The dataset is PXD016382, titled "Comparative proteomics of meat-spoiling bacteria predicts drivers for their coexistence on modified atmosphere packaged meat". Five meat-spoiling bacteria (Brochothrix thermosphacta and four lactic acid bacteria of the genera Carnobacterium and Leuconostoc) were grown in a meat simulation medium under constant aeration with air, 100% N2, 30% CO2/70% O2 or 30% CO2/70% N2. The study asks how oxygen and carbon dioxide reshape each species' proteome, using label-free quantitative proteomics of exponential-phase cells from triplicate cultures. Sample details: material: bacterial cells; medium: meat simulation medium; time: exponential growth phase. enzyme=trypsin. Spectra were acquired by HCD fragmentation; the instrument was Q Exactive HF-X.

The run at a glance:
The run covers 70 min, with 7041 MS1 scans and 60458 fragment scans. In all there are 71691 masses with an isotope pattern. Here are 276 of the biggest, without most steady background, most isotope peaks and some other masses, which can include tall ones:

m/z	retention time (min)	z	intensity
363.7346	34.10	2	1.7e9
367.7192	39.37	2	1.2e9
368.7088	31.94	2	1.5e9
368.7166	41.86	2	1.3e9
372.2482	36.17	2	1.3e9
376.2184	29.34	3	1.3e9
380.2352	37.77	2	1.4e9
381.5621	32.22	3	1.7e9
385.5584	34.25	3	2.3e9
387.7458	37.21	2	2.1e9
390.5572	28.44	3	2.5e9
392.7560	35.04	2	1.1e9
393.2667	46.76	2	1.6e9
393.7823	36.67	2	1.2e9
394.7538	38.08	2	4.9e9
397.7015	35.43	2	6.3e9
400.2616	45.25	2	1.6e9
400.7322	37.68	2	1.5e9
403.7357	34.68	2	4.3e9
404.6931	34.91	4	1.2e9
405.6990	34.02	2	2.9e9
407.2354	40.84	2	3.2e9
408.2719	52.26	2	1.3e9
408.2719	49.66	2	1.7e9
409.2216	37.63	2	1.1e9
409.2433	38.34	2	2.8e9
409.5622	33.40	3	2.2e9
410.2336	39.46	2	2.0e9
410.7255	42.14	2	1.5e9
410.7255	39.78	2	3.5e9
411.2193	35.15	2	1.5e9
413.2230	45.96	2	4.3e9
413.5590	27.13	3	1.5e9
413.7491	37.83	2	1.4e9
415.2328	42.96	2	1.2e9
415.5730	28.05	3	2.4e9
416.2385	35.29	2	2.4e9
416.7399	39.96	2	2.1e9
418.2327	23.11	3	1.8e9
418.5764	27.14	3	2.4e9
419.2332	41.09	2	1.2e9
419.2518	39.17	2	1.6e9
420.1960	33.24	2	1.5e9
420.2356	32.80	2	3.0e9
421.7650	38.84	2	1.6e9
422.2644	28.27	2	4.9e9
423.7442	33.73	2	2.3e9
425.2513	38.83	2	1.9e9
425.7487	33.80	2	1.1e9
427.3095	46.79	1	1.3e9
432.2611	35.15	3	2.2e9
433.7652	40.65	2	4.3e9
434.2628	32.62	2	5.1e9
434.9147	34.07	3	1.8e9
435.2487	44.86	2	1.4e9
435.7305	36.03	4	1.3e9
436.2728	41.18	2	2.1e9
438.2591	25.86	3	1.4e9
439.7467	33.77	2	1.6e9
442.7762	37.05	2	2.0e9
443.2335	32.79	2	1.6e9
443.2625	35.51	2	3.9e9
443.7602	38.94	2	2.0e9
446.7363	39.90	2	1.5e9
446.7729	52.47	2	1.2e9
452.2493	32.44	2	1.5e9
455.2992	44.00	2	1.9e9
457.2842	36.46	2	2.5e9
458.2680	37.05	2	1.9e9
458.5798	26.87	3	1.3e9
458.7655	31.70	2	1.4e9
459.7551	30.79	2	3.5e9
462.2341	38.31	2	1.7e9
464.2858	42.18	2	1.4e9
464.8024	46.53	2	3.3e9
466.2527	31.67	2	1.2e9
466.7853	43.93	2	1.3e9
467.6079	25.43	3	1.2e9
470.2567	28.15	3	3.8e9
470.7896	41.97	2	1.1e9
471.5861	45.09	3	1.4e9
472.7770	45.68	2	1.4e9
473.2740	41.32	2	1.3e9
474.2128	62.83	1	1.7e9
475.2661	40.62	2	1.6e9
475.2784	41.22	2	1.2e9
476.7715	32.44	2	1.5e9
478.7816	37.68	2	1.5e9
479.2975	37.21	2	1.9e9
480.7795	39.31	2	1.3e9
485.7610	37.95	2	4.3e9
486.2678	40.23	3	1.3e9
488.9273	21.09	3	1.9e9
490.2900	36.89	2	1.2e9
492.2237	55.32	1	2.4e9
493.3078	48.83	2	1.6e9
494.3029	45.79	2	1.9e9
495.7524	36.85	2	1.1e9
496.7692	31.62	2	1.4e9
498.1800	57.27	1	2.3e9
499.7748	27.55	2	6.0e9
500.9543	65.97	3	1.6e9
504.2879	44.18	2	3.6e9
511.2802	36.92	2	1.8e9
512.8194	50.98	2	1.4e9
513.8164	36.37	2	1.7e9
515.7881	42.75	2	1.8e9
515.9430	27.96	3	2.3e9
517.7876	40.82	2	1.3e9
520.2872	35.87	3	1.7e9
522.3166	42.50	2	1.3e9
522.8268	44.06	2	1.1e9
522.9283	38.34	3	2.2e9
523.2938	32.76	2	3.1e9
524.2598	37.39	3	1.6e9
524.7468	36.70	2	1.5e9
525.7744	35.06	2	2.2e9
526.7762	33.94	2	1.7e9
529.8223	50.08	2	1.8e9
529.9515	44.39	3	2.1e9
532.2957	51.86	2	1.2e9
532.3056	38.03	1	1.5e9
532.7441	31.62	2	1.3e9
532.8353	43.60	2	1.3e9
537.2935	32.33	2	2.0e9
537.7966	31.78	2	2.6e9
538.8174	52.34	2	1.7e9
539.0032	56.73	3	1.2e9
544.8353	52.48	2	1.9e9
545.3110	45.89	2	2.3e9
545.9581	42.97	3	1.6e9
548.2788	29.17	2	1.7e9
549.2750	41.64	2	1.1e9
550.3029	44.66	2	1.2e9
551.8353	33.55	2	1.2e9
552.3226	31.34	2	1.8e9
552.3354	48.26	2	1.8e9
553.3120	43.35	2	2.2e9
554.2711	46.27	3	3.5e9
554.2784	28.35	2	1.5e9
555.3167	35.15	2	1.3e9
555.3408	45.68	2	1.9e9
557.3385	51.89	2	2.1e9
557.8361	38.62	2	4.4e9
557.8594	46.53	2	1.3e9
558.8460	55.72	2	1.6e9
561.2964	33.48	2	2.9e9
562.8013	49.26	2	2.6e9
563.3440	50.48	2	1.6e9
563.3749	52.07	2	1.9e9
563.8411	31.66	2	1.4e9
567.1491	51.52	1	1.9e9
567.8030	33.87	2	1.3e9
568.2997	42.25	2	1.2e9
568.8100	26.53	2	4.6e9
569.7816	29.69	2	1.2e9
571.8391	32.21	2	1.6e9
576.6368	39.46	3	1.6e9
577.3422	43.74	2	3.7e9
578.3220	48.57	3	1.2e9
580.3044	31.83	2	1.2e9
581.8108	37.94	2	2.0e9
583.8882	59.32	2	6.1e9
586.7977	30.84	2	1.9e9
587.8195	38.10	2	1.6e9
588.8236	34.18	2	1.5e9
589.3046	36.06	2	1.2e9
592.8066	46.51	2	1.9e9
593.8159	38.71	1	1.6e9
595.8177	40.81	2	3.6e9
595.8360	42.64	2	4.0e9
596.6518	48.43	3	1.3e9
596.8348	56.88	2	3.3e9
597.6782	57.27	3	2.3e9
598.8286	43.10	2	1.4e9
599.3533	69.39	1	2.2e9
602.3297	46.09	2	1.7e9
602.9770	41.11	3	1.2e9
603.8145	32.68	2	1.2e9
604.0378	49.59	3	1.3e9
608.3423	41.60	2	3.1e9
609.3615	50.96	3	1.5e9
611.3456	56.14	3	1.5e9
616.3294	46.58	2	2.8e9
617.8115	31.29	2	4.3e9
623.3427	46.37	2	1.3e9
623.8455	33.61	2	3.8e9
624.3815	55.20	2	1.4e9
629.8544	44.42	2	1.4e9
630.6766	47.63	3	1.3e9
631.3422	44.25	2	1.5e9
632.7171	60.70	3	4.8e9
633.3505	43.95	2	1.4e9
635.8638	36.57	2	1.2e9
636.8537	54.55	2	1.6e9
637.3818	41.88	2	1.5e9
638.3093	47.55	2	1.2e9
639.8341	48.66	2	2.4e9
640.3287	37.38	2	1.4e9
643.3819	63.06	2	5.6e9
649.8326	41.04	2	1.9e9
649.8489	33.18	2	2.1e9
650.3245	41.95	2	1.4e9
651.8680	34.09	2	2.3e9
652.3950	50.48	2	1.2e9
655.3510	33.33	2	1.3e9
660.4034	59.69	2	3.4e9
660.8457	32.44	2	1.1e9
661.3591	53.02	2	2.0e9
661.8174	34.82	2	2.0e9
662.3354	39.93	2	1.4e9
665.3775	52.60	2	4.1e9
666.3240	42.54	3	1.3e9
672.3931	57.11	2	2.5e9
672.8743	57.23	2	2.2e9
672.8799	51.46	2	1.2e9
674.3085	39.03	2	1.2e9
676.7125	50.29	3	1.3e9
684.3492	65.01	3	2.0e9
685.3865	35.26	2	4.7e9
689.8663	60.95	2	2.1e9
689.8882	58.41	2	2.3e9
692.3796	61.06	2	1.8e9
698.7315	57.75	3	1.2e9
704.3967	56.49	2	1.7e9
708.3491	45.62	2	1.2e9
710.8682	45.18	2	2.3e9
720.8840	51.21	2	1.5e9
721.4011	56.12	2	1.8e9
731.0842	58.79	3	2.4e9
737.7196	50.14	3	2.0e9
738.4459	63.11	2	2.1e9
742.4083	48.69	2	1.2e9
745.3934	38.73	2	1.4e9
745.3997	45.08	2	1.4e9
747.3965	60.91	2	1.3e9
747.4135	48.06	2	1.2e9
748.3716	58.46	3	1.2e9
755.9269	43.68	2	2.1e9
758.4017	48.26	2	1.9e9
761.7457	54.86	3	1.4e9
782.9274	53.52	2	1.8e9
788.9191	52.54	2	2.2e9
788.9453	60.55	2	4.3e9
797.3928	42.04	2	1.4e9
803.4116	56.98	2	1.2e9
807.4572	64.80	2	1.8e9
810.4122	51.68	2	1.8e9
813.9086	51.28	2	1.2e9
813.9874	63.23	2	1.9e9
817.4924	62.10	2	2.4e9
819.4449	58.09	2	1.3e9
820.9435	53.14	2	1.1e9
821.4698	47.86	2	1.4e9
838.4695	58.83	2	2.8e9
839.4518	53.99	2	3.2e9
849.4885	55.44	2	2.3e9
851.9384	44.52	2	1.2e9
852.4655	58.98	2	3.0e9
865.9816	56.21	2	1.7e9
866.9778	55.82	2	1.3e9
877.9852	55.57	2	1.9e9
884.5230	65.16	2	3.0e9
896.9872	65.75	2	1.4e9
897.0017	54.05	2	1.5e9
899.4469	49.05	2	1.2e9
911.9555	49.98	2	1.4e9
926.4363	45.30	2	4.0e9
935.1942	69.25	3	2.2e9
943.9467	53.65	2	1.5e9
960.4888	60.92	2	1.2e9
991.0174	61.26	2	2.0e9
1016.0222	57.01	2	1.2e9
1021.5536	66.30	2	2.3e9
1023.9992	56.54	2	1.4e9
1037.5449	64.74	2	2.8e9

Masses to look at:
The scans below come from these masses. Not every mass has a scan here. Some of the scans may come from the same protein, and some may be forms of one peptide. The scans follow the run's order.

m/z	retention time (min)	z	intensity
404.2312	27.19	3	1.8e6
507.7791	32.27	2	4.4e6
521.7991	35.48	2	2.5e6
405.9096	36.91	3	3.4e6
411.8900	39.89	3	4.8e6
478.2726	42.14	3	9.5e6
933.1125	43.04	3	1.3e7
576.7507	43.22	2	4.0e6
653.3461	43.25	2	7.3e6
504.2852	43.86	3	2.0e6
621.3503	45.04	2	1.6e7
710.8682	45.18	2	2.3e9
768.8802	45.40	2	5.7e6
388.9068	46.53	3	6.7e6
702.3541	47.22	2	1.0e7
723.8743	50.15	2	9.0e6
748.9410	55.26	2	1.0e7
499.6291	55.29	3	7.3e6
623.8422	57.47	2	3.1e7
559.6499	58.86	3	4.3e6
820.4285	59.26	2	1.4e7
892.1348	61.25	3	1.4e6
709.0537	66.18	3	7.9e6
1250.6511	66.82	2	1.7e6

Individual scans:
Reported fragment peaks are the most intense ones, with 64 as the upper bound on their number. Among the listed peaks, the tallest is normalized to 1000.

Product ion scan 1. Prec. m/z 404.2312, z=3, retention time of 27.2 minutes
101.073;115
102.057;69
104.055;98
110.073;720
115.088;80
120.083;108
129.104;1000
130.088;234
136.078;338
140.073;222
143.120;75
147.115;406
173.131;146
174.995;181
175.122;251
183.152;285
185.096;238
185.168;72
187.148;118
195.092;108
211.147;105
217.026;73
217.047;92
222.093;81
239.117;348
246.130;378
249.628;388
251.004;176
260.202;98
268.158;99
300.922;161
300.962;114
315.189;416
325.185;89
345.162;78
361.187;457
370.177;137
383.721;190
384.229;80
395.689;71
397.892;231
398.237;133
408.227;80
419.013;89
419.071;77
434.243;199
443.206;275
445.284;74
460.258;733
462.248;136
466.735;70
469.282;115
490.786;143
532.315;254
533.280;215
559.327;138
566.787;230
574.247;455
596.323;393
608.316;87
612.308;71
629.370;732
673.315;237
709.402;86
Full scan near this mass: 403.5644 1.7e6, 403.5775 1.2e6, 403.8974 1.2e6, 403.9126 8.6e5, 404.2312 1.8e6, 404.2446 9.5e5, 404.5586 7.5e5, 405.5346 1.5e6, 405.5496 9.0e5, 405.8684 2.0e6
Best candidate: QTLTHPSGQLK selected as M+1
Match confidence: confident
Protein: Pyruvate, phosphate dikinase (ppdK, A0A2X0QBX0)
Assigned peaks:
101.07  a1
110.07  immonium H
129.10  y1-H2O
130.09  y1-NH3
147.12  y1
260.20  y2
315.19  y6²⁺
370.18  internal PSGQ
383.72  y7²⁺
397.89  precursor-H2O³⁺
434.24  y8²⁺
445.28  y4
466.74  b9-H2O²⁺
490.79  y9²⁺
532.32  y5
629.37  y6

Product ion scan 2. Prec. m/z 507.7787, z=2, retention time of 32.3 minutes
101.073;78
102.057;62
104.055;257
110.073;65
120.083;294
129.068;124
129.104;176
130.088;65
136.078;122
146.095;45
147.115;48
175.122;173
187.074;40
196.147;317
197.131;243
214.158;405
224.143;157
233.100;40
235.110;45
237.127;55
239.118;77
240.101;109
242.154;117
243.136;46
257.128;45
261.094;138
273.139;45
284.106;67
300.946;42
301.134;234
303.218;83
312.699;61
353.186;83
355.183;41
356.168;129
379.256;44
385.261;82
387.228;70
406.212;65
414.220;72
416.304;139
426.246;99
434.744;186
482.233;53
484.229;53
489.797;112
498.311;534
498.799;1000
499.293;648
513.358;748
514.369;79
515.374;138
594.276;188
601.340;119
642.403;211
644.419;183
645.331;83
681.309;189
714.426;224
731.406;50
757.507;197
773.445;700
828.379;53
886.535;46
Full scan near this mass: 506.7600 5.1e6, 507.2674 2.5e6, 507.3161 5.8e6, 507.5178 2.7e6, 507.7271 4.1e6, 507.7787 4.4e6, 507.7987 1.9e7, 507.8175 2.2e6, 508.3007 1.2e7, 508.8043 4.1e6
Best candidate: YHLVETPR
Match confidence: fairly confident
Protein: GIY-YIG domain-containing protein (BTBSAS_170011, A0A1D2KEK8)
Assigned peaks:
102.06  immonium E
110.07  immonium H
136.08  immonium Y
175.12  y1
273.14  a2
301.13  b2
414.22  b3
426.25  y7²⁺
601.34  y5
714.43  y6
Probable second peptide in the scan: QIMEPLRK (2+, m/z 507.80): y1 147.12, b2 242.15, y2 303.22, y3 416.30, y4 513.36, y5 642.40, y6 773.45, y7 886.54

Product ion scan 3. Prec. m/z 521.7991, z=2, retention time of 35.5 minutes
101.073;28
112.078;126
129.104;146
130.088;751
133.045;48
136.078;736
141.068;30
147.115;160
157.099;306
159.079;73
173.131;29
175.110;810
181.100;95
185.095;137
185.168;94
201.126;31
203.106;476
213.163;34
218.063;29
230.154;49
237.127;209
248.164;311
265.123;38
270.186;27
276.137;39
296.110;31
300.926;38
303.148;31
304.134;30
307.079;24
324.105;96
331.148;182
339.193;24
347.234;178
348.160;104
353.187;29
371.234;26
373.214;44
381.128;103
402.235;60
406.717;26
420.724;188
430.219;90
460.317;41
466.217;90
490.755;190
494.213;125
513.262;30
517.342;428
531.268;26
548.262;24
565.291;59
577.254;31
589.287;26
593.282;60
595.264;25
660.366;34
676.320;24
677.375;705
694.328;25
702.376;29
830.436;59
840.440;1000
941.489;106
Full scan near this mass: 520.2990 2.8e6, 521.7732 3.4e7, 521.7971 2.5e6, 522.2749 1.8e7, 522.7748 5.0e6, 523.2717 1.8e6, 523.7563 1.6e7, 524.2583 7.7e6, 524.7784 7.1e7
Best candidate: IVQIDTPEK
Match confidence: fairly confident
Protein: Carnitine transport ATP-binding protein OpuCA (opuCA, A0A1D2LR35)
Assigned peaks:
101.07  immonium Q
129.10  y1-H2O
130.09  y1-NH3
147.12  y1
185.17  a2
213.16  b2
373.21  y3
406.72  y7-H2O²⁺
589.29  y5
702.38  y6
830.44  y7
Probable second peptide in the scan: TTYC[Carbamidomethyl]GLVTK (2+, m/z 521.77): b2 203.11, y2 248.16, y3 347.23, y4 460.32, y5 517.34, y6 677.38, y7 840.44, y8 941.49

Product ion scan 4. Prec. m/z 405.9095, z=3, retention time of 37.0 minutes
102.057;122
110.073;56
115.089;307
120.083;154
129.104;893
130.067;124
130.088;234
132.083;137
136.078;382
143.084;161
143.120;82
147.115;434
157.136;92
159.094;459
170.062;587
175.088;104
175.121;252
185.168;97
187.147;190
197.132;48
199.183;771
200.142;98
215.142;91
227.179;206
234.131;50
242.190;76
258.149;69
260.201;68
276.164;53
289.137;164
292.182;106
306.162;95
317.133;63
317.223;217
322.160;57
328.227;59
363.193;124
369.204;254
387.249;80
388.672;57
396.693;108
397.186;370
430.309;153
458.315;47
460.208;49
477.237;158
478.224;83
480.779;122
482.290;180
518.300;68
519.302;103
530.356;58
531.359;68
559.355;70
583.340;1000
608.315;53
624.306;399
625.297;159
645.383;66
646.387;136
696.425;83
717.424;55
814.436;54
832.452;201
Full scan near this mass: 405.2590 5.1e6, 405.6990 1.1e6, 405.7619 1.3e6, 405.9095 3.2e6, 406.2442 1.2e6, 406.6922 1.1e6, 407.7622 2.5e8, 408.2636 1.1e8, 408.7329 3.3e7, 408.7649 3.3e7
Best candidate: AALLSNLTVDAK
Match confidence: doubtful
Protein: Cell surface protein (CKN69_05885, A0A2R8A365, Carnobacterium divergens), if the peptide is right
Assigned peaks:
115.09  a2
130.09  y1-NH3
143.08  b2
147.12  y1
258.15  y5-H2O²⁺
480.78  y9²⁺
646.39  y6

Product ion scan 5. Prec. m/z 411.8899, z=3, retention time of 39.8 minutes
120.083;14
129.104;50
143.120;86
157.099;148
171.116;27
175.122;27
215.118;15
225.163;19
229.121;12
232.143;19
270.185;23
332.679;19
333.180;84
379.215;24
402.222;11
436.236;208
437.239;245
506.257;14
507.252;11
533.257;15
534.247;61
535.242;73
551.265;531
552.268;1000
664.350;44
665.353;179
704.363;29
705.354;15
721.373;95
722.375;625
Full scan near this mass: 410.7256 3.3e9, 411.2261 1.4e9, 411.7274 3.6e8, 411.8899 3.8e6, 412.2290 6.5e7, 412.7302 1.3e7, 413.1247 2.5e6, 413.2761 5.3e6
Best candidate: DITFGIGPAGTGK
Match confidence: fairly confident
Protein: PhoH-like protein (CNY62_09665, A0A1D2LDX6)
Assigned peaks:
120.08  immonium F
229.12  b2
379.22  y9²⁺
534.25  b5
704.36  b7

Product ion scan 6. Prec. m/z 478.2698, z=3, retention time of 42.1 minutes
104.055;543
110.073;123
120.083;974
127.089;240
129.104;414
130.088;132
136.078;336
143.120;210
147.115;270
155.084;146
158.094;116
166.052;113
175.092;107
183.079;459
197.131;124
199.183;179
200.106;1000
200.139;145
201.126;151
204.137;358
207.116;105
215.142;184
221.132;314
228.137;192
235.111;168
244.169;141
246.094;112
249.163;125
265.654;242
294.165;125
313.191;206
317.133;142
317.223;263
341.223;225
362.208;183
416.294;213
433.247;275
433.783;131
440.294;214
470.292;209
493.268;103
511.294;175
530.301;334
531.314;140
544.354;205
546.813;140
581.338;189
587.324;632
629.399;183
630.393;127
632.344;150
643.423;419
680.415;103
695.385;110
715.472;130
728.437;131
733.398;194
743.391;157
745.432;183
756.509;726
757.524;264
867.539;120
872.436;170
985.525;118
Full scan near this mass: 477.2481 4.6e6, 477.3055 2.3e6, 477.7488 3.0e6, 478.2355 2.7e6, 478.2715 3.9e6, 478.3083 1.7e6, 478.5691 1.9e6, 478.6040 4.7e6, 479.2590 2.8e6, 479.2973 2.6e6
Best candidate: AKDITFGIGPAGTGK
Match confidence: confident
Protein: PhoH-like protein (CNY62_09665, A0A1D2LDX6)
Assigned peaks:
120.08  immonium F
129.10  y1-H2O
130.09  y1-NH3
147.12  y1
204.14  y2
228.14  internal GIG
265.65  y6²⁺
294.17  y7²⁺
362.21  y4
433.25  y5
511.29  b5-H2O
530.30  y6
587.32  y7
733.40  b7
Probable second peptide in the scan: AQLVQVIGK (2+, m/z 478.31): b2 200.11, b3 313.19, y3 317.22, y4 416.29, y5 544.35, y6 643.42, y7 756.51

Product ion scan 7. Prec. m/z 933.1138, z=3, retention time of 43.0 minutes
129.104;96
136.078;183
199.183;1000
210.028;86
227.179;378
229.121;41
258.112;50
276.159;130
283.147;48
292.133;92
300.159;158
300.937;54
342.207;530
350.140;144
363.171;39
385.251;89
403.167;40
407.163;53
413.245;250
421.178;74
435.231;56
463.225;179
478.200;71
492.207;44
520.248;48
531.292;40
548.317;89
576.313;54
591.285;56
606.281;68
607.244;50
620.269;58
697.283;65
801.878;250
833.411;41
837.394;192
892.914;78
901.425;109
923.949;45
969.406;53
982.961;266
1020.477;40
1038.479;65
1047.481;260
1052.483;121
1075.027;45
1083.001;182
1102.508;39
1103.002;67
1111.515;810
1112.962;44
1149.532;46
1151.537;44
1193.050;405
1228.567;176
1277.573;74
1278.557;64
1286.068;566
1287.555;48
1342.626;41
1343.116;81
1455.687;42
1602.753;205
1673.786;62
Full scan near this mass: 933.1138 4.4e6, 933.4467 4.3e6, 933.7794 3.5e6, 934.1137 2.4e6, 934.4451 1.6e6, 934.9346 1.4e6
Best candidate: IIDAYGAEYQAPNIEEREESNEKE
Match confidence: confident
Protein: PhoH-like protein (CNY62_09665, A0A1D2LDX6)
Assigned peaks:
136.08  immonium Y
199.18  a2
227.18  b2
229.12  internal ID
258.11  internal GAE
276.16  y2
292.13  internal YQ
300.16  internal IDA
342.21  b3
350.14  internal DAY
363.17  internal YQA
385.25  a4
403.17  internal EYQ-H2O
407.16  internal DAYG
413.25  b4
421.18  internal EYQ
463.23  internal IDAY
548.32  a5
576.31  b5
606.28  y5
801.88  y13²⁺
833.41  b8
837.39  y14²⁺
892.91  y15-NH3²⁺
901.43  y15²⁺
982.96  y16²⁺
1020.48  y8
1038.48  y17-H2O²⁺
1047.48  y17²⁺
1083.00  y18²⁺
1102.51  y19-H2O²⁺
1103.00  y19-NH3²⁺
1111.52  y19²⁺
1149.53  y9
1193.05  y20²⁺
1228.57  y21²⁺
1277.57  y22-NH3²⁺
1278.56  y10
1286.07  y22²⁺
1342.63  y23²⁺
1343.12  y23²⁺ 13C
1602.75  y13
1673.79  y14

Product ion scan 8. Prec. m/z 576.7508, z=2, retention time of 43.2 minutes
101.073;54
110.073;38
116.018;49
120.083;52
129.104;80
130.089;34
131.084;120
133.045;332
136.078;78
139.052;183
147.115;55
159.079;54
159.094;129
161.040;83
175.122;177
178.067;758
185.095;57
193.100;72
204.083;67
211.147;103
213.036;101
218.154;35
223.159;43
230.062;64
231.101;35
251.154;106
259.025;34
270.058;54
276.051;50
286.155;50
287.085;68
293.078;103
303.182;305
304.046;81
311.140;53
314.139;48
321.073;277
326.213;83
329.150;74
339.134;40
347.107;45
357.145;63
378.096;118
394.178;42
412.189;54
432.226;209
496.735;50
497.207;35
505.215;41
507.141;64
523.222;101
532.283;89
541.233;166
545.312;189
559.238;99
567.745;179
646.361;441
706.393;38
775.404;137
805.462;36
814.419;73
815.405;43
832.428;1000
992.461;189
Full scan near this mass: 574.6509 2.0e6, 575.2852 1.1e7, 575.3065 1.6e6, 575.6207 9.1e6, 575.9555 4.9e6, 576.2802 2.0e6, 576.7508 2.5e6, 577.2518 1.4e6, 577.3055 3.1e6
Best candidate: C[Carbamidomethyl]C[Carbamidomethyl]GETLEQR
Match confidence: confident
Protein: Triosephosphate isomerase (tpiA, A0A1D2K0X9)
Assigned peaks:
101.07  immonium Q
133.05  a1
175.12  y1
231.10  internal ET
286.16  y2-NH3
293.08  a2
303.18  y2
321.07  b2
347.11  internal C[Carbamidomethyl]GE
378.10  b3
432.23  y3
496.74  y8²⁺
507.14  b4
545.31  y4
567.75  precursor-H2O²⁺
646.36  y5
775.40  y6
814.42  y7-H2O
815.41  y7-NH3
832.43  y7
992.46  y8

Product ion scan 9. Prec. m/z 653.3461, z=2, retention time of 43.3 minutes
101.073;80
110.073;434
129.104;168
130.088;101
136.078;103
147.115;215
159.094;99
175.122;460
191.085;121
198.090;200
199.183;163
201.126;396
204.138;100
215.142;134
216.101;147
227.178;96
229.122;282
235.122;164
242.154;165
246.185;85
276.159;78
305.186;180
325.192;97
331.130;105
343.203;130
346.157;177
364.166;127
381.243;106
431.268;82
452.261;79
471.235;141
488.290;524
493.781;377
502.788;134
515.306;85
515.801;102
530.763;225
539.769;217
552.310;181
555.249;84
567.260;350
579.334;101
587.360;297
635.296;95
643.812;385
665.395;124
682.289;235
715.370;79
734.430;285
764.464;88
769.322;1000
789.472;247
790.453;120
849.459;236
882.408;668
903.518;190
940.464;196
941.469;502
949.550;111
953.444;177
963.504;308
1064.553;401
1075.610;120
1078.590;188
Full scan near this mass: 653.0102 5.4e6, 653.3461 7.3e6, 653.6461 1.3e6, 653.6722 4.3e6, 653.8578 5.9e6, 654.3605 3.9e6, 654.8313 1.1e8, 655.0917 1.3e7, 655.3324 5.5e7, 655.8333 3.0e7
Best candidate: AGITNDFVGGQVK
Match confidence: fairly confident
Protein: Triosephosphate isomerase (tpiA, A0A1D2K0X9)
Assigned peaks:
101.07  a2
129.10  y1-H2O
130.09  y1-NH3
147.12  y1
242.15  b3
246.19  y2
325.19  b4-H2O
331.13  internal TND
343.20  b4
431.27  y4
488.29  y5
555.25  b6-NH3
587.36  y6
734.43  y7
849.46  y8
963.50  y9
1064.55  y10

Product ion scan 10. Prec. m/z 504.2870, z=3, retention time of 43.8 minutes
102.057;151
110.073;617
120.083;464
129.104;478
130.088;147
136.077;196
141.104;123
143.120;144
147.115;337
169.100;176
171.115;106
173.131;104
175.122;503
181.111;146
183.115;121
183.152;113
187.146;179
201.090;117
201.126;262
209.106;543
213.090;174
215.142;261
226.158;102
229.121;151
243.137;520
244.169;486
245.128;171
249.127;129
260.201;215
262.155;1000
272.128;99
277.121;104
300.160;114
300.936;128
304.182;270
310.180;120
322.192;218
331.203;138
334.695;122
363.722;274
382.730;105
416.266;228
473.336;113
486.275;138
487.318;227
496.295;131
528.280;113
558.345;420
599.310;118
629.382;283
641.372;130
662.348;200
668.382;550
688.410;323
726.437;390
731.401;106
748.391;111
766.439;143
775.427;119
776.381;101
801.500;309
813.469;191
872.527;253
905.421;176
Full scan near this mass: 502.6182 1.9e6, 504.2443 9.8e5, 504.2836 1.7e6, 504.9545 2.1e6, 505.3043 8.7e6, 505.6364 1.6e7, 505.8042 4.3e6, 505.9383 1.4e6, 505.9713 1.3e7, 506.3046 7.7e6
Best candidate: EVVAEAVSPAAAAAVR
Match confidence: confident
Protein: Triosephosphate isomerase (tpiA, A0A1D2K0X9)
Assigned peaks:
102.06  a1
175.12  y1
201.13  a2
229.12  b2
272.13  internal AEA
300.16  internal VAE
310.18  b3-H2O
363.72  y8²⁺
416.27  y4
558.35  y6
599.31  b6
629.38  y7
726.44  y8
813.47  y9

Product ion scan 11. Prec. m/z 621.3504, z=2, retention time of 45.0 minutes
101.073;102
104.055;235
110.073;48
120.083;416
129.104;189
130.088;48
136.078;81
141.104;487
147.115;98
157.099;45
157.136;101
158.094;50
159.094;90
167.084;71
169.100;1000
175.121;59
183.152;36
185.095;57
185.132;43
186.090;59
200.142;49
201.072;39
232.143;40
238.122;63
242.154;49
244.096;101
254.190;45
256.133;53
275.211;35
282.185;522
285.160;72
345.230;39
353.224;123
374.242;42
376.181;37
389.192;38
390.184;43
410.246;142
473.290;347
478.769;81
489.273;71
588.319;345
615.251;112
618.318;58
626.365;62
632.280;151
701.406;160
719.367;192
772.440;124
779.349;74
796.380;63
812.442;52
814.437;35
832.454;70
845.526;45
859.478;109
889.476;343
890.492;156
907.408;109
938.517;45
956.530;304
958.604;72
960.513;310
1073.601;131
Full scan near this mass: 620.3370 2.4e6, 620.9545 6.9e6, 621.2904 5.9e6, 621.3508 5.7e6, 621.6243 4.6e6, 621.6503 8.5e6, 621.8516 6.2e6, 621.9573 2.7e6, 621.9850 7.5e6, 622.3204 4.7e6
Best candidate: [Delta:H(2)C(2)]-AALAGLTEDQVK
Match confidence: fairly confident
Protein: Triosephosphate isomerase (tpiA, A0A1D2K0X9)
Assigned peaks:
101.07  immonium Q
129.10  y1-H2O
130.09  y1-NH3
141.10  a2
147.12  y1
157.14  internal AL-CO
169.10  b2
185.13  internal AL
242.15  internal LAG
244.10  internal DQ
254.19  a3
282.19  b3
353.22  b4
374.24  y3
410.25  b5
489.27  y4
618.32  y5
719.37  y6
814.44  y7-H2O
832.45  y7
889.48  y8
960.51  y9
1073.60  y10

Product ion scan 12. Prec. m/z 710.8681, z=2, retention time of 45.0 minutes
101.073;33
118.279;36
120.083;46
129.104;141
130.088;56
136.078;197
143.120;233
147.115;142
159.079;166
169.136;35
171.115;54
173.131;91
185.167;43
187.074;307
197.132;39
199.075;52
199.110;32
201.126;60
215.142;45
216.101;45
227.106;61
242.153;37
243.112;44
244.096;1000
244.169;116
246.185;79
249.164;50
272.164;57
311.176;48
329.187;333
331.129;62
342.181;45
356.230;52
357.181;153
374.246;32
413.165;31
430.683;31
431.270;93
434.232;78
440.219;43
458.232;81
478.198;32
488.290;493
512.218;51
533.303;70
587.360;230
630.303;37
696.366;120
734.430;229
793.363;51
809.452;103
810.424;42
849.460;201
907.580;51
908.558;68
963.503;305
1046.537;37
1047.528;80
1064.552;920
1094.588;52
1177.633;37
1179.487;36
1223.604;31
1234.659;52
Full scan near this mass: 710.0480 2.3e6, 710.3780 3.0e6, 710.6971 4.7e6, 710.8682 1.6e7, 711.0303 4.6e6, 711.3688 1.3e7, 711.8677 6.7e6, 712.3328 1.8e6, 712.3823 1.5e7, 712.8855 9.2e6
Relative to scan 9, the neutral mass is about 115.04 Da heavier. The peaks in common include that scan's y2, y4, y5, y6, y7, y8, y9 and y10.
Best candidate: DAGITNDFVGGQVK
Match confidence: confident
Protein: Triosephosphate isomerase (tpiA, A0A1D2K0X9)
Assigned peaks:
101.07  immonium Q
120.08  immonium F
129.10  y1-H2O
130.09  y1-NH3
143.12  internal GI-CO
147.12  y1
159.08  a2
171.12  internal GI
187.07  b2
197.13  internal IT-H2O
215.14  internal IT
216.10  a3
242.15  internal AGI
243.11  internal GGQ
244.10  b3
246.19  y2
272.16  internal GIT
329.19  a4
331.13  internal TND
342.18  internal VGGQ
357.18  b4
374.25  y3
431.27  y4
440.22  b5-H2O
458.23  b5
478.20  internal TNDF
488.29  y5
587.36  y6
734.43  y7
849.46  y8
963.50  y9
1046.54  y10-H2O
1047.53  y10-NH3
1064.55  y10
1177.63  y11
1234.66  y12

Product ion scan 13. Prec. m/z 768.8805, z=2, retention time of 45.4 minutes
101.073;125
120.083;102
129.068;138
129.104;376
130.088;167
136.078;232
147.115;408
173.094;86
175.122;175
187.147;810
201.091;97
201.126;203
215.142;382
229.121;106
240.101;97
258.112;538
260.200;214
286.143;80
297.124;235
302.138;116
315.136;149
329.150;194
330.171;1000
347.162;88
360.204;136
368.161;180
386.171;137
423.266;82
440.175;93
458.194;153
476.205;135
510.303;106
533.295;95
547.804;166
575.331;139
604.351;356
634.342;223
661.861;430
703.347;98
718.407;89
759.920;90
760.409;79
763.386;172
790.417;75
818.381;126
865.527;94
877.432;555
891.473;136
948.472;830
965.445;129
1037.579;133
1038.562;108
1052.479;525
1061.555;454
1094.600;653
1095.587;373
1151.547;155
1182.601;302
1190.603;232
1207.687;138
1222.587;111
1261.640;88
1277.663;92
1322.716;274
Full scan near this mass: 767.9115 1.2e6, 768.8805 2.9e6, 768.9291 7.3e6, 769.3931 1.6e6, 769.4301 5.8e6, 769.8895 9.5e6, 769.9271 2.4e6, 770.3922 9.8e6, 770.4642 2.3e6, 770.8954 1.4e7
Best candidate: SSTAELANETCAAIR
Match confidence: confident
Protein: Triosephosphate isomerase (tpiA, A0A1D2K0X9)
Assigned peaks:
175.12  y1
258.11  b3-H2O
297.12  internal ANE-H2O
302.14  internal TAE
315.14  internal ANE
329.15  b4-H2O
347.16  b4
458.19  b5-H2O
476.21  b5
533.30  y5
634.34  y6
763.39  y7
877.43  y8
948.47  y9
1061.56  y10
1190.60  y11
1261.64  y12

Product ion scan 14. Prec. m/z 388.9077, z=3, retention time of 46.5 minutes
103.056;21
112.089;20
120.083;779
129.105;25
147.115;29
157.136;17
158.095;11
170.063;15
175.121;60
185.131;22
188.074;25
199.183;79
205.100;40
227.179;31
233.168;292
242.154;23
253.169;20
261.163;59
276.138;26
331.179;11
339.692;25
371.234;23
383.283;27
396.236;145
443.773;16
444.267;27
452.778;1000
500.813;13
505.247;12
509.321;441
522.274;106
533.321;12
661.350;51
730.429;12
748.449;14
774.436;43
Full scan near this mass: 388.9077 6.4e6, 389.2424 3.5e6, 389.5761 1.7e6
Best candidate: FLLIRPYSR
Match confidence: confident
Protein: ABC transporter permease (BTBSAS_10017, A0A1D2LYV4)
Assigned peaks:
112.09  immonium R-NH3
120.08  immonium F
158.10  y1-NH3
175.12  y1
199.18  internal LL-CO
227.18  internal LL
233.17  a2
261.16  b2
331.18  y5-NH3²⁺
339.69  y5²⁺
383.28  internal LIR
396.24  y6²⁺
443.77  y7-H2O²⁺
444.27  y7-NH3²⁺
452.78  y7²⁺
500.81  y8-NH3²⁺
505.25  y4-NH3
509.32  y8²⁺
522.27  y4
661.35  y5-NH3
774.44  y6-NH3

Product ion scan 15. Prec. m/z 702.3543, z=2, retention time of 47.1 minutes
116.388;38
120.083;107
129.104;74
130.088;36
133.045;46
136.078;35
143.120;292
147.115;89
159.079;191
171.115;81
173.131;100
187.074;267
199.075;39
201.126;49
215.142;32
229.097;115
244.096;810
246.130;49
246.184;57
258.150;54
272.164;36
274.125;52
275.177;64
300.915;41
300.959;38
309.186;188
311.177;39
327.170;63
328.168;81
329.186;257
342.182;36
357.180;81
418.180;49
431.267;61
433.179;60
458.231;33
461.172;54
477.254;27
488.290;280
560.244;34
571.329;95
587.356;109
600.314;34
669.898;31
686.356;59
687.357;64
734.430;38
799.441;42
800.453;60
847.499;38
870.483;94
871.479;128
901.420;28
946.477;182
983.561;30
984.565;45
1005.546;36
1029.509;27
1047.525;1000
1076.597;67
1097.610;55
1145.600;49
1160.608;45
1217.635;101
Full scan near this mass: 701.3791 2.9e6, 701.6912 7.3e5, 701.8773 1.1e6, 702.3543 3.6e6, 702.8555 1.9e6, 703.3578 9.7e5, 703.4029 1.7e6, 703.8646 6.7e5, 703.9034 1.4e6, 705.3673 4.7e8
Relative to scan 12, this peptide measures about 17.03 Da lighter. The peaks in common include scan 12's b4, b5, y1, y2, y4, y5, y6 and y7. Shifted by that mass: scan 12's y9 to 946.48, y10 to 1047.53, y11 to 1160.61, y12 to 1217.64.
Best candidate: DAGITN[Ammonia-loss]DFVGGQVK
Match confidence: leaning
Protein: Triosephosphate isomerase (tpiA, A0A1D2K0X9), if the peptide is right
Assigned peaks:
120.08  immonium F
129.10  y1-H2O
130.09  y1-NH3
143.12  internal GI-CO
147.12  y1
159.08  a2
171.12  internal GI
187.07  b2
199.08  internal TN[Ammonia-loss]
215.14  internal IT
244.10  b3
246.18  y2
272.16  internal GIT
329.19  a4
342.18  internal VGGQ
357.18  b4
431.27  y4
458.23  b5
461.17  internal TN[Ammonia-loss]DF
488.29  y5
587.36  y6
600.31  y12-H2O²⁺
734.43  y7
946.48  y9
1029.51  y10-H2O
1047.53  y10
1160.61  y11
1217.64  y12

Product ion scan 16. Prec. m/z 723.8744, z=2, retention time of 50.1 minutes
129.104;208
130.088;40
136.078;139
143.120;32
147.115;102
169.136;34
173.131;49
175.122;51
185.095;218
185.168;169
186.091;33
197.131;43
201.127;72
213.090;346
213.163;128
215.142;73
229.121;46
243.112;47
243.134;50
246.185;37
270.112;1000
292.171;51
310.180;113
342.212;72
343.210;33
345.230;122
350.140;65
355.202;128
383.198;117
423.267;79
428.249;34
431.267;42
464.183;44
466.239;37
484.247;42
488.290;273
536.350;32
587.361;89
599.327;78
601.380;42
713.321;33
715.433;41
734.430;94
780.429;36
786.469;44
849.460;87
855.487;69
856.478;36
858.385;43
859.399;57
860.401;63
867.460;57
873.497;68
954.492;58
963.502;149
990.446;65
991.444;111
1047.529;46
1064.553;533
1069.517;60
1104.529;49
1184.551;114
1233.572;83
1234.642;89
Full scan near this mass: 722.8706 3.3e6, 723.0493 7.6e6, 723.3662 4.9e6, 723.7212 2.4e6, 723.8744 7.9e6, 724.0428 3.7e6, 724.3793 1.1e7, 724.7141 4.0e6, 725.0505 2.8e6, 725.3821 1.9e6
Relative to scan 12, the neutral mass is about 26.01 Da heavier. Shared peaks include scan 12's y2, y4, y5, y6, y7, y8, y9 and y10. Shifted by that mass: scan 12's b2 to 213.09, b3 to 270.11, b4 to 383.20, b5 to 484.25.
Best candidate: [Delta:H(2)C(2)]-DAGITNDFVGGQVK
Match confidence: fairly confident
Protein: Triosephosphate isomerase (tpiA, A0A1D2K0X9)
Assigned peaks:
129.10  y1-H2O
130.09  y1-NH3
147.12  y1
185.10  a2
186.09  internal GQ
197.13  internal IT-H2O
213.09  b2
215.14  internal IT
243.11  internal GGQ
246.19  y2
270.11  b3
355.20  a4
383.20  b4
431.27  y4
466.24  b5-H2O
484.25  b5
488.29  y5
587.36  y6
713.32  b7
734.43  y7
849.46  y8
963.50  y9
1047.53  y10-NH3
1064.55  y10

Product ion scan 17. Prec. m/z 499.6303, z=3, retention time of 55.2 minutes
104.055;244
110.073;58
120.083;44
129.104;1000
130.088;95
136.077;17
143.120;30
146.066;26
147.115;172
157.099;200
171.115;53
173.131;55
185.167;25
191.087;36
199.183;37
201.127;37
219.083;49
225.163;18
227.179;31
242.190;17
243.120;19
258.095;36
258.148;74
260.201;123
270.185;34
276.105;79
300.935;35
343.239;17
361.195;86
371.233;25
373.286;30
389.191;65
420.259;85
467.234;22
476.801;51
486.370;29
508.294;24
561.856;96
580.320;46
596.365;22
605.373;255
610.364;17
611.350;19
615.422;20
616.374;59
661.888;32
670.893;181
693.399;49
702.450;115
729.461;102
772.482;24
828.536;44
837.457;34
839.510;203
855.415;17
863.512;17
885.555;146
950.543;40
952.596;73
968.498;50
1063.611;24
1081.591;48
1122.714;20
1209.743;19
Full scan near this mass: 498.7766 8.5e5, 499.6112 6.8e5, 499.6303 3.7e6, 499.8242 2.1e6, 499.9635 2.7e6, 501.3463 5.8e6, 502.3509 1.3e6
Best candidate: GVMSGLIHSELLLK
Match confidence: confident
Protein: PhoH-like protein (CNY62_09665, A0A1D2LDX6)
Assigned peaks:
104.06  immonium M
110.07  immonium H
129.10  a2
130.09  y1-NH3
143.12  internal GL-CO
147.12  y1
157.10  b2
171.12  internal GL
191.09  internal MS-CO
199.18  internal LI-CO
219.08  internal MS
227.18  internal LI
242.19  y2-H2O
258.10  internal MSG-H2O
258.15  internal SGL
260.20  y2
276.11  internal MSG
371.23  internal SGLI
373.29  y3
389.19  internal MSGL
420.26  y7²⁺
467.23  internal IHSE
476.80  y8²⁺
486.37  y4
561.86  y10²⁺
596.37  y11-H2O²⁺
605.37  y11²⁺
615.42  y5
661.89  y12-H2O²⁺
670.89  y12²⁺
702.45  y6
839.51  y7
952.60  y8
1122.71  y10
1209.74  y11

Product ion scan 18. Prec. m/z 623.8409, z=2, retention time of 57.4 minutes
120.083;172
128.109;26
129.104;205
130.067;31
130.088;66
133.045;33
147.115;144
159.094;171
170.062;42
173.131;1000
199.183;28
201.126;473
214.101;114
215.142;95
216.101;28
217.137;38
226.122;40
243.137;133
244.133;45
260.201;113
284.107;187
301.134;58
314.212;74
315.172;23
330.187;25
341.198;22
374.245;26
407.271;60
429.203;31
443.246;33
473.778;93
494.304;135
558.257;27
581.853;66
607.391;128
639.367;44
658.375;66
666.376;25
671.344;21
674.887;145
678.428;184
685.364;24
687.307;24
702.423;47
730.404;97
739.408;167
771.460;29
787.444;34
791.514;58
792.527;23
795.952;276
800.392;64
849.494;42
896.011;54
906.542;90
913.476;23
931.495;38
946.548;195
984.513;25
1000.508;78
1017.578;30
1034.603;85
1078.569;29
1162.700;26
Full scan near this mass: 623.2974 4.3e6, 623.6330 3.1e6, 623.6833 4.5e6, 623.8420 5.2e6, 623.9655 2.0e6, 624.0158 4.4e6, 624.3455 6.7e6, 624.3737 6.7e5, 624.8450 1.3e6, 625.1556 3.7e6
Best candidate: WNPFNTLNIK
Match confidence: confident
Protein: ABC transporter permease (BTBSAS_10017, A0A1D2LYV4)
Assigned peaks:
120.08  immonium F
129.10  y1-H2O
130.09  y1-NH3
147.12  y1
159.09  immonium W
260.20  y2
284.11  b2-NH3
301.13  b2
374.25  y3
473.78  y8²⁺
702.42  y6
849.49  y7
946.55  y8
Probable second peptide in the scan: TNGEDC[Carbamidomethyl]LFC[Carbamidomethyl]LGFLGHK (3+, m/z 623.30): b2 216.10, y3 341.20, y6 658.38, y7 771.46, y8 931.50, y9 1078.57

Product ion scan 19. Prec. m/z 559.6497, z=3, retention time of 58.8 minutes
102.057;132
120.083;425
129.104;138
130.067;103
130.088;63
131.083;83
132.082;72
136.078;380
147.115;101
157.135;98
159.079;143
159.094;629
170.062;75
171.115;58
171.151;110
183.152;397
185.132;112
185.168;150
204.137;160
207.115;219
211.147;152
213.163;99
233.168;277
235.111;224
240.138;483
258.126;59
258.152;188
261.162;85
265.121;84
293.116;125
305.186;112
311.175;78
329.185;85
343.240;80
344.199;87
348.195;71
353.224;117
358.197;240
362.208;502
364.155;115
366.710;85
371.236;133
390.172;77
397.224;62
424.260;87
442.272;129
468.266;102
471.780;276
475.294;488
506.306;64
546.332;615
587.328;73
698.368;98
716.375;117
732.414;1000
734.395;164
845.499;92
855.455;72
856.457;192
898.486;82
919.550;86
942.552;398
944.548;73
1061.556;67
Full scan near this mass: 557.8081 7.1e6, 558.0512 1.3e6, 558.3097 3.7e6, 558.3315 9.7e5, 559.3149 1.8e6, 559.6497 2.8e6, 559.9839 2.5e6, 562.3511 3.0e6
Best candidate: ASVIAYEPIWAIGTGK selected as M+1
Match confidence: confident
Protein: Triosephosphate isomerase (tpiA, A0A1D2K0X9)
Assigned peaks:
102.06  immonium E
129.10  y1-H2O
130.09  y1-NH3
131.08  a2
136.08  immonium Y
147.12  y1
157.14  internal IA-CO
159.08  b2
159.09  immonium W
171.12  internal IG
183.15  internal PI-CO
185.13  internal IA
185.17  internal VI-CO
204.14  y2
207.12  internal AY-CO
211.15  internal PI
213.16  internal VI
235.11  internal AY
240.14  b3-H2O
258.13  internal WA
258.15  b3
265.12  internal YE-CO
293.12  internal YE
305.19  y3
329.19  internal IGTG
343.24  a4
344.20  y4-H2O
348.20  internal IAY
353.22  b4-H2O
358.20  y7-NH3²⁺
362.21  y4
364.16  internal AYE
366.71  y7²⁺
371.24  b4
390.17  internal YEP
424.26  b5-H2O
442.27  b5
468.27  internal PIWA
471.78  y9²⁺
475.29  y5
546.33  y6
587.33  b6-H2O
716.38  b7-H2O
732.41  y7
845.50  y8
942.55  y9

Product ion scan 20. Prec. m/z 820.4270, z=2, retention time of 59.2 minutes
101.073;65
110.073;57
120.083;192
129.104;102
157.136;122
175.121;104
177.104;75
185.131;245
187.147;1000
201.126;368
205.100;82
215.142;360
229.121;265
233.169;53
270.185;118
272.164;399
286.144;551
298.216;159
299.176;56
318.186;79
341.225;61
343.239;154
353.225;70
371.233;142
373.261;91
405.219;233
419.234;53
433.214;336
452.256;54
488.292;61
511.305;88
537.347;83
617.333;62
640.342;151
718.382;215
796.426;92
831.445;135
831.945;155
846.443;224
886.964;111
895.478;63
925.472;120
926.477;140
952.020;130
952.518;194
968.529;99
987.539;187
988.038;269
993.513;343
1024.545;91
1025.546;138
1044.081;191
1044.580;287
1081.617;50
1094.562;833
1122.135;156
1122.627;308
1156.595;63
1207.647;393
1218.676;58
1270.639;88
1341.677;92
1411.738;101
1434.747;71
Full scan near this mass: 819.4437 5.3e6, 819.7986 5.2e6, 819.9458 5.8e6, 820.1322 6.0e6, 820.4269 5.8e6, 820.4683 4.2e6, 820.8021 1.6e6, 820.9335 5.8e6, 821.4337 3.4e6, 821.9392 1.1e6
Best candidate: DIGFITFQTEDVVR
Match confidence: fairly confident
Protein: PhoH-like protein (CNY62_09665, A0A1D2LDX6)
Assigned peaks:
101.07  immonium Q
120.08  immonium F
175.12  y1
201.13  a2
229.12  b2
286.14  b3
318.19  internal IGF
373.26  y3
405.22  a4
419.23  internal GFIT
433.21  b4
488.29  y4
617.33  y5
718.38  y6
846.44  y7
993.51  y8
1094.56  y9
1207.65  y10
1411.74  y12
Probable second peptide in the scan: TIGVLALQGAVSEHLSQIEGLGHK (3+, m/z 819.80): b2 215.14, b3 272.16, b4 371.23, y5 511.31, y9 968.53, y10 1081.62, y11 1218.68, y13 1434.75

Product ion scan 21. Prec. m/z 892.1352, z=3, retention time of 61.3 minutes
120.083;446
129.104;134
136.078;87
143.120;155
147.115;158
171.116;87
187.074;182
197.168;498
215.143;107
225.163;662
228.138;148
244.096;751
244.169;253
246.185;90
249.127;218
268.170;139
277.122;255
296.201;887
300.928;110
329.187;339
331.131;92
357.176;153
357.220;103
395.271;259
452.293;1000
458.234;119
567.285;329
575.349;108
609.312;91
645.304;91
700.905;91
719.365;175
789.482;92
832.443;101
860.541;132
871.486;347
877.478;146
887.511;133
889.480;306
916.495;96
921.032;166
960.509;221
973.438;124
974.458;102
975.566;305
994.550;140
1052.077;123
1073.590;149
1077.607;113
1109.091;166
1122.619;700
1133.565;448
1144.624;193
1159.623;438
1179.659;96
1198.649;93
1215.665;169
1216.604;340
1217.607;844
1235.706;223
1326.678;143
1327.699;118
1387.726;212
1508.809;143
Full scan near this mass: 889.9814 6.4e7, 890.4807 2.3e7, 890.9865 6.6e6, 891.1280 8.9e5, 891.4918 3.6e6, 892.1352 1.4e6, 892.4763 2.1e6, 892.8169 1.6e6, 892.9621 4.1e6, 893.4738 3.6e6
Relative to scan 12, this peptide measures about 1253.66 Da heavier. Shared peaks include that scan's b2, b3, b4, b5, y1 and y2.
Best candidate: DAGITNDFVGGQVK[Carbamidomethyl]AALAGLTEDQVK
Match confidence: leaning
Protein: Triosephosphate isomerase (tpiA, A0A1D2K0X9), if the peptide is right
Assigned peaks:
120.08  immonium F
129.10  y1-H2O
147.12  y1
187.07  b2
244.10  b3
246.19  y2
329.19  a4
331.13  internal TND
357.18  b4
357.22  y3-NH3
458.23  b5
700.91  y13²⁺
719.37  y6
832.44  y7
871.49  y17²⁺
889.48  y8
921.03  y18²⁺
960.51  y9
973.44  b10-NH3
994.55  y19²⁺
1052.08  y20²⁺
1073.59  y10
1109.09  y21²⁺
1144.62  y11
1159.62  y22²⁺
1198.65  y12-NH3
1215.67  y12

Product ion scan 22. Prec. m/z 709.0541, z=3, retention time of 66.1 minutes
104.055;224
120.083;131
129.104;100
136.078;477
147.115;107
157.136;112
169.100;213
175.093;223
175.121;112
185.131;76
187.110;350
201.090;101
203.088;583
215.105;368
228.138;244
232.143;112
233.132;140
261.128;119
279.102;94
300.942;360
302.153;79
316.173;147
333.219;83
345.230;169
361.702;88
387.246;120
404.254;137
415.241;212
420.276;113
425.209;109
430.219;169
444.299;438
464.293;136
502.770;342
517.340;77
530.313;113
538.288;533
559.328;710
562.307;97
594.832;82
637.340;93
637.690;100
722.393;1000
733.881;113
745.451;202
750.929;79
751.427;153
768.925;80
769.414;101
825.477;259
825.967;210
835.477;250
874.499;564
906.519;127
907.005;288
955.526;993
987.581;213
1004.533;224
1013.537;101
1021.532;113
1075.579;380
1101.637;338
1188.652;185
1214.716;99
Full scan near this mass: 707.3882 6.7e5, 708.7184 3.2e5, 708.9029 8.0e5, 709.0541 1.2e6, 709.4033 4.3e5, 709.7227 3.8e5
Best candidate: VDPYLRPVYDALYDVLGR selected as M+1
Match confidence: fairly confident
Runners-up: VDPYLRPYVDALYDVLGR selected as M+1 [doubtful]
The peaks leave doubt about the order of one residue pair.
Protein: PhoH-like protein (CNY62_09665, A0A1D2LDX6)
Assigned peaks (top candidate):
136.08  immonium Y
175.12  y1
187.11  a2
215.11  b2
232.14  y2
345.23  y3
361.70  y6²⁺
444.30  y4
502.77  y9-NH3²⁺
530.31  internal PYLR
559.33  y5
722.39  y6
768.93  y13²⁺
835.48  y7
906.52  y8
907.01  y15²⁺
955.53  y16²⁺
1021.53  y9

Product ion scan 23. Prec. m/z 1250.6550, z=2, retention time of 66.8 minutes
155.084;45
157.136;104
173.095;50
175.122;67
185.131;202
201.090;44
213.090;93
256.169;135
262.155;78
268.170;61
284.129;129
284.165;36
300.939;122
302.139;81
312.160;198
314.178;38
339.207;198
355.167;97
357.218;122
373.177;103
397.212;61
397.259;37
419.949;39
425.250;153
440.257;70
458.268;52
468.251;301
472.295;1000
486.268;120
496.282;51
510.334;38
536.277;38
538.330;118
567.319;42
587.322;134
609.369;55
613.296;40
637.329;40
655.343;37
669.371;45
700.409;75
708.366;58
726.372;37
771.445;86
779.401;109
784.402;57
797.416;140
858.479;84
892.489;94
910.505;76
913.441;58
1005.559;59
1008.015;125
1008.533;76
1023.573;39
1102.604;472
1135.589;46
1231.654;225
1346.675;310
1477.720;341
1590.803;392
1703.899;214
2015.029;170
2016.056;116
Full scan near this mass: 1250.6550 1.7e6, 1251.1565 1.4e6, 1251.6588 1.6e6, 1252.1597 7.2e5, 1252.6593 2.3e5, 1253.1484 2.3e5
Best candidate: AIATEPDVILMDEPFSALDPISR
Match confidence: confident
Protein: Carnitine transport ATP-binding protein OpuCA (opuCA, A0A1D2LR35)
Assigned peaks:
155.08  internal AT-H2O
157.14  a2
173.10  internal AT
175.12  y1
185.13  b2
213.09  internal PD
256.17  b3
262.16  y2
284.13  internal ATE-H2O
302.14  internal ATE
312.16  internal PDV
339.21  b4-H2O
357.22  b4
397.21  internal ALDP
458.27  a5
468.25  b5-H2O
472.30  y4
486.27  b5
538.33  internal PDVIL
587.32  y5
669.37  internal PDVILM
700.41  y6
771.45  y7
779.40  b8-H2O
797.42  b8
858.48  y8
892.49  b9-H2O
910.51  b9
1005.56  y9
1008.02  y18²⁺
1023.57  b10
1102.60  y10
1231.65  y11
1346.68  y12
1477.72  y13
1590.80  y14
1703.90  y15
2015.03  y18

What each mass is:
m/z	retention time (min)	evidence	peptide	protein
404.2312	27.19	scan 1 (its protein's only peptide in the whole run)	QTLTHPSGQLK selected as M+1	ppdK (rests on one peptide)
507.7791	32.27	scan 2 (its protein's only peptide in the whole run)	YHLVETPR	GIY-YIG domain-containing protein (A0A1D2KEK8) (rests on one peptide)
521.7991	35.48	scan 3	IVQIDTPEK	opuCA
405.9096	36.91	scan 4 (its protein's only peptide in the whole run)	AALLSNLTVDAK (only a guess)	Cell surface protein (A0A2R8A365), if the peptide is right (rests on one peptide)
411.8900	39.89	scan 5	DITFGIGPAGTGK	PhoH-like protein (A0A1D2LDX6)
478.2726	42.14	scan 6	AKDITFGIGPAGTGK	PhoH-like protein (A0A1D2LDX6)
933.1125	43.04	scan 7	IIDAYGAEYQAPNIEEREESNEKE	PhoH-like protein (A0A1D2LDX6)
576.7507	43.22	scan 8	C[Carbamidomethyl]C[Carbamidomethyl]GETLEQR	tpiA
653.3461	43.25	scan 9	AGITNDFVGGQVK	tpiA
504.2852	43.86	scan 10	EVVAEAVSPAAAAAVR	tpiA
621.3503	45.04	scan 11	[Delta:H(2)C(2)]-AALAGLTEDQVK	tpiA
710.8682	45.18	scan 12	DAGITNDFVGGQVK	tpiA
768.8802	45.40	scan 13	SSTAELANETCAAIR	tpiA
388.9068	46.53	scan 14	FLLIRPYSR	ABC transporter permease (A0A1D2LYV4)
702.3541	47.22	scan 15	DAGITN[Ammonia-loss]DFVGGQVK (uncertain)	tpiA, if the peptide is right
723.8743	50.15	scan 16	[Delta:H(2)C(2)]-DAGITNDFVGGQVK	tpiA
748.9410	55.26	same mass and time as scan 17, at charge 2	GVMSGLIHSELLLK	PhoH-like protein (A0A1D2LDX6)
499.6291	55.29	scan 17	GVMSGLIHSELLLK	PhoH-like protein (A0A1D2LDX6)
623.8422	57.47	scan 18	WNPFNTLNIK	ABC transporter permease (A0A1D2LYV4)
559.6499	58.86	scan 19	ASVIAYEPIWAIGTGK selected as M+1	tpiA
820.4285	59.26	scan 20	DIGFITFQTEDVVR	PhoH-like protein (A0A1D2LDX6)
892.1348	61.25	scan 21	DAGITNDFVGGQVK[Carbamidomethyl]AALAGLTEDQVK (uncertain)	tpiA, if the peptide is right
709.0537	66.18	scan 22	VDPYLRPVYDALYDVLGR selected as M+1	PhoH-like protein (A0A1D2LDX6)
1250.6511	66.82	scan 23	AIATEPDVILMDEPFSALDPISR	opuCA

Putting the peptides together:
- Scans 3 and 23: 2 peptides of Carnitine transport ATP-binding protein OpuCA (opuCA, A0A1D2LR35). These scans cover residues 149-171 and 214-222 of its 317 residues.
- Scans 5, 6, 7, 17, 20 and 22: 6 peptides of PhoH-like protein (CNY62_09665, A0A1D2LDX6). These scans cover residues 131-145, 189-206, 276-289, 293-306 and 313-336 of its 336 residues.
- Scans 8, 9, 10, 11, 12, 13, 16 and 19: 7 peptides of Triosephosphate isomerase (tpiA, A0A1D2K0X9). These scans cover residues 126-207 of its 251 residues. Scans 15 and 21 may belong here too.
- Scans 14 and 18: 2 peptides of ABC transporter permease (BTBSAS_10017, A0A1D2LYV4). These scans cover residues 82-90 and 206-215 of its 262 residues.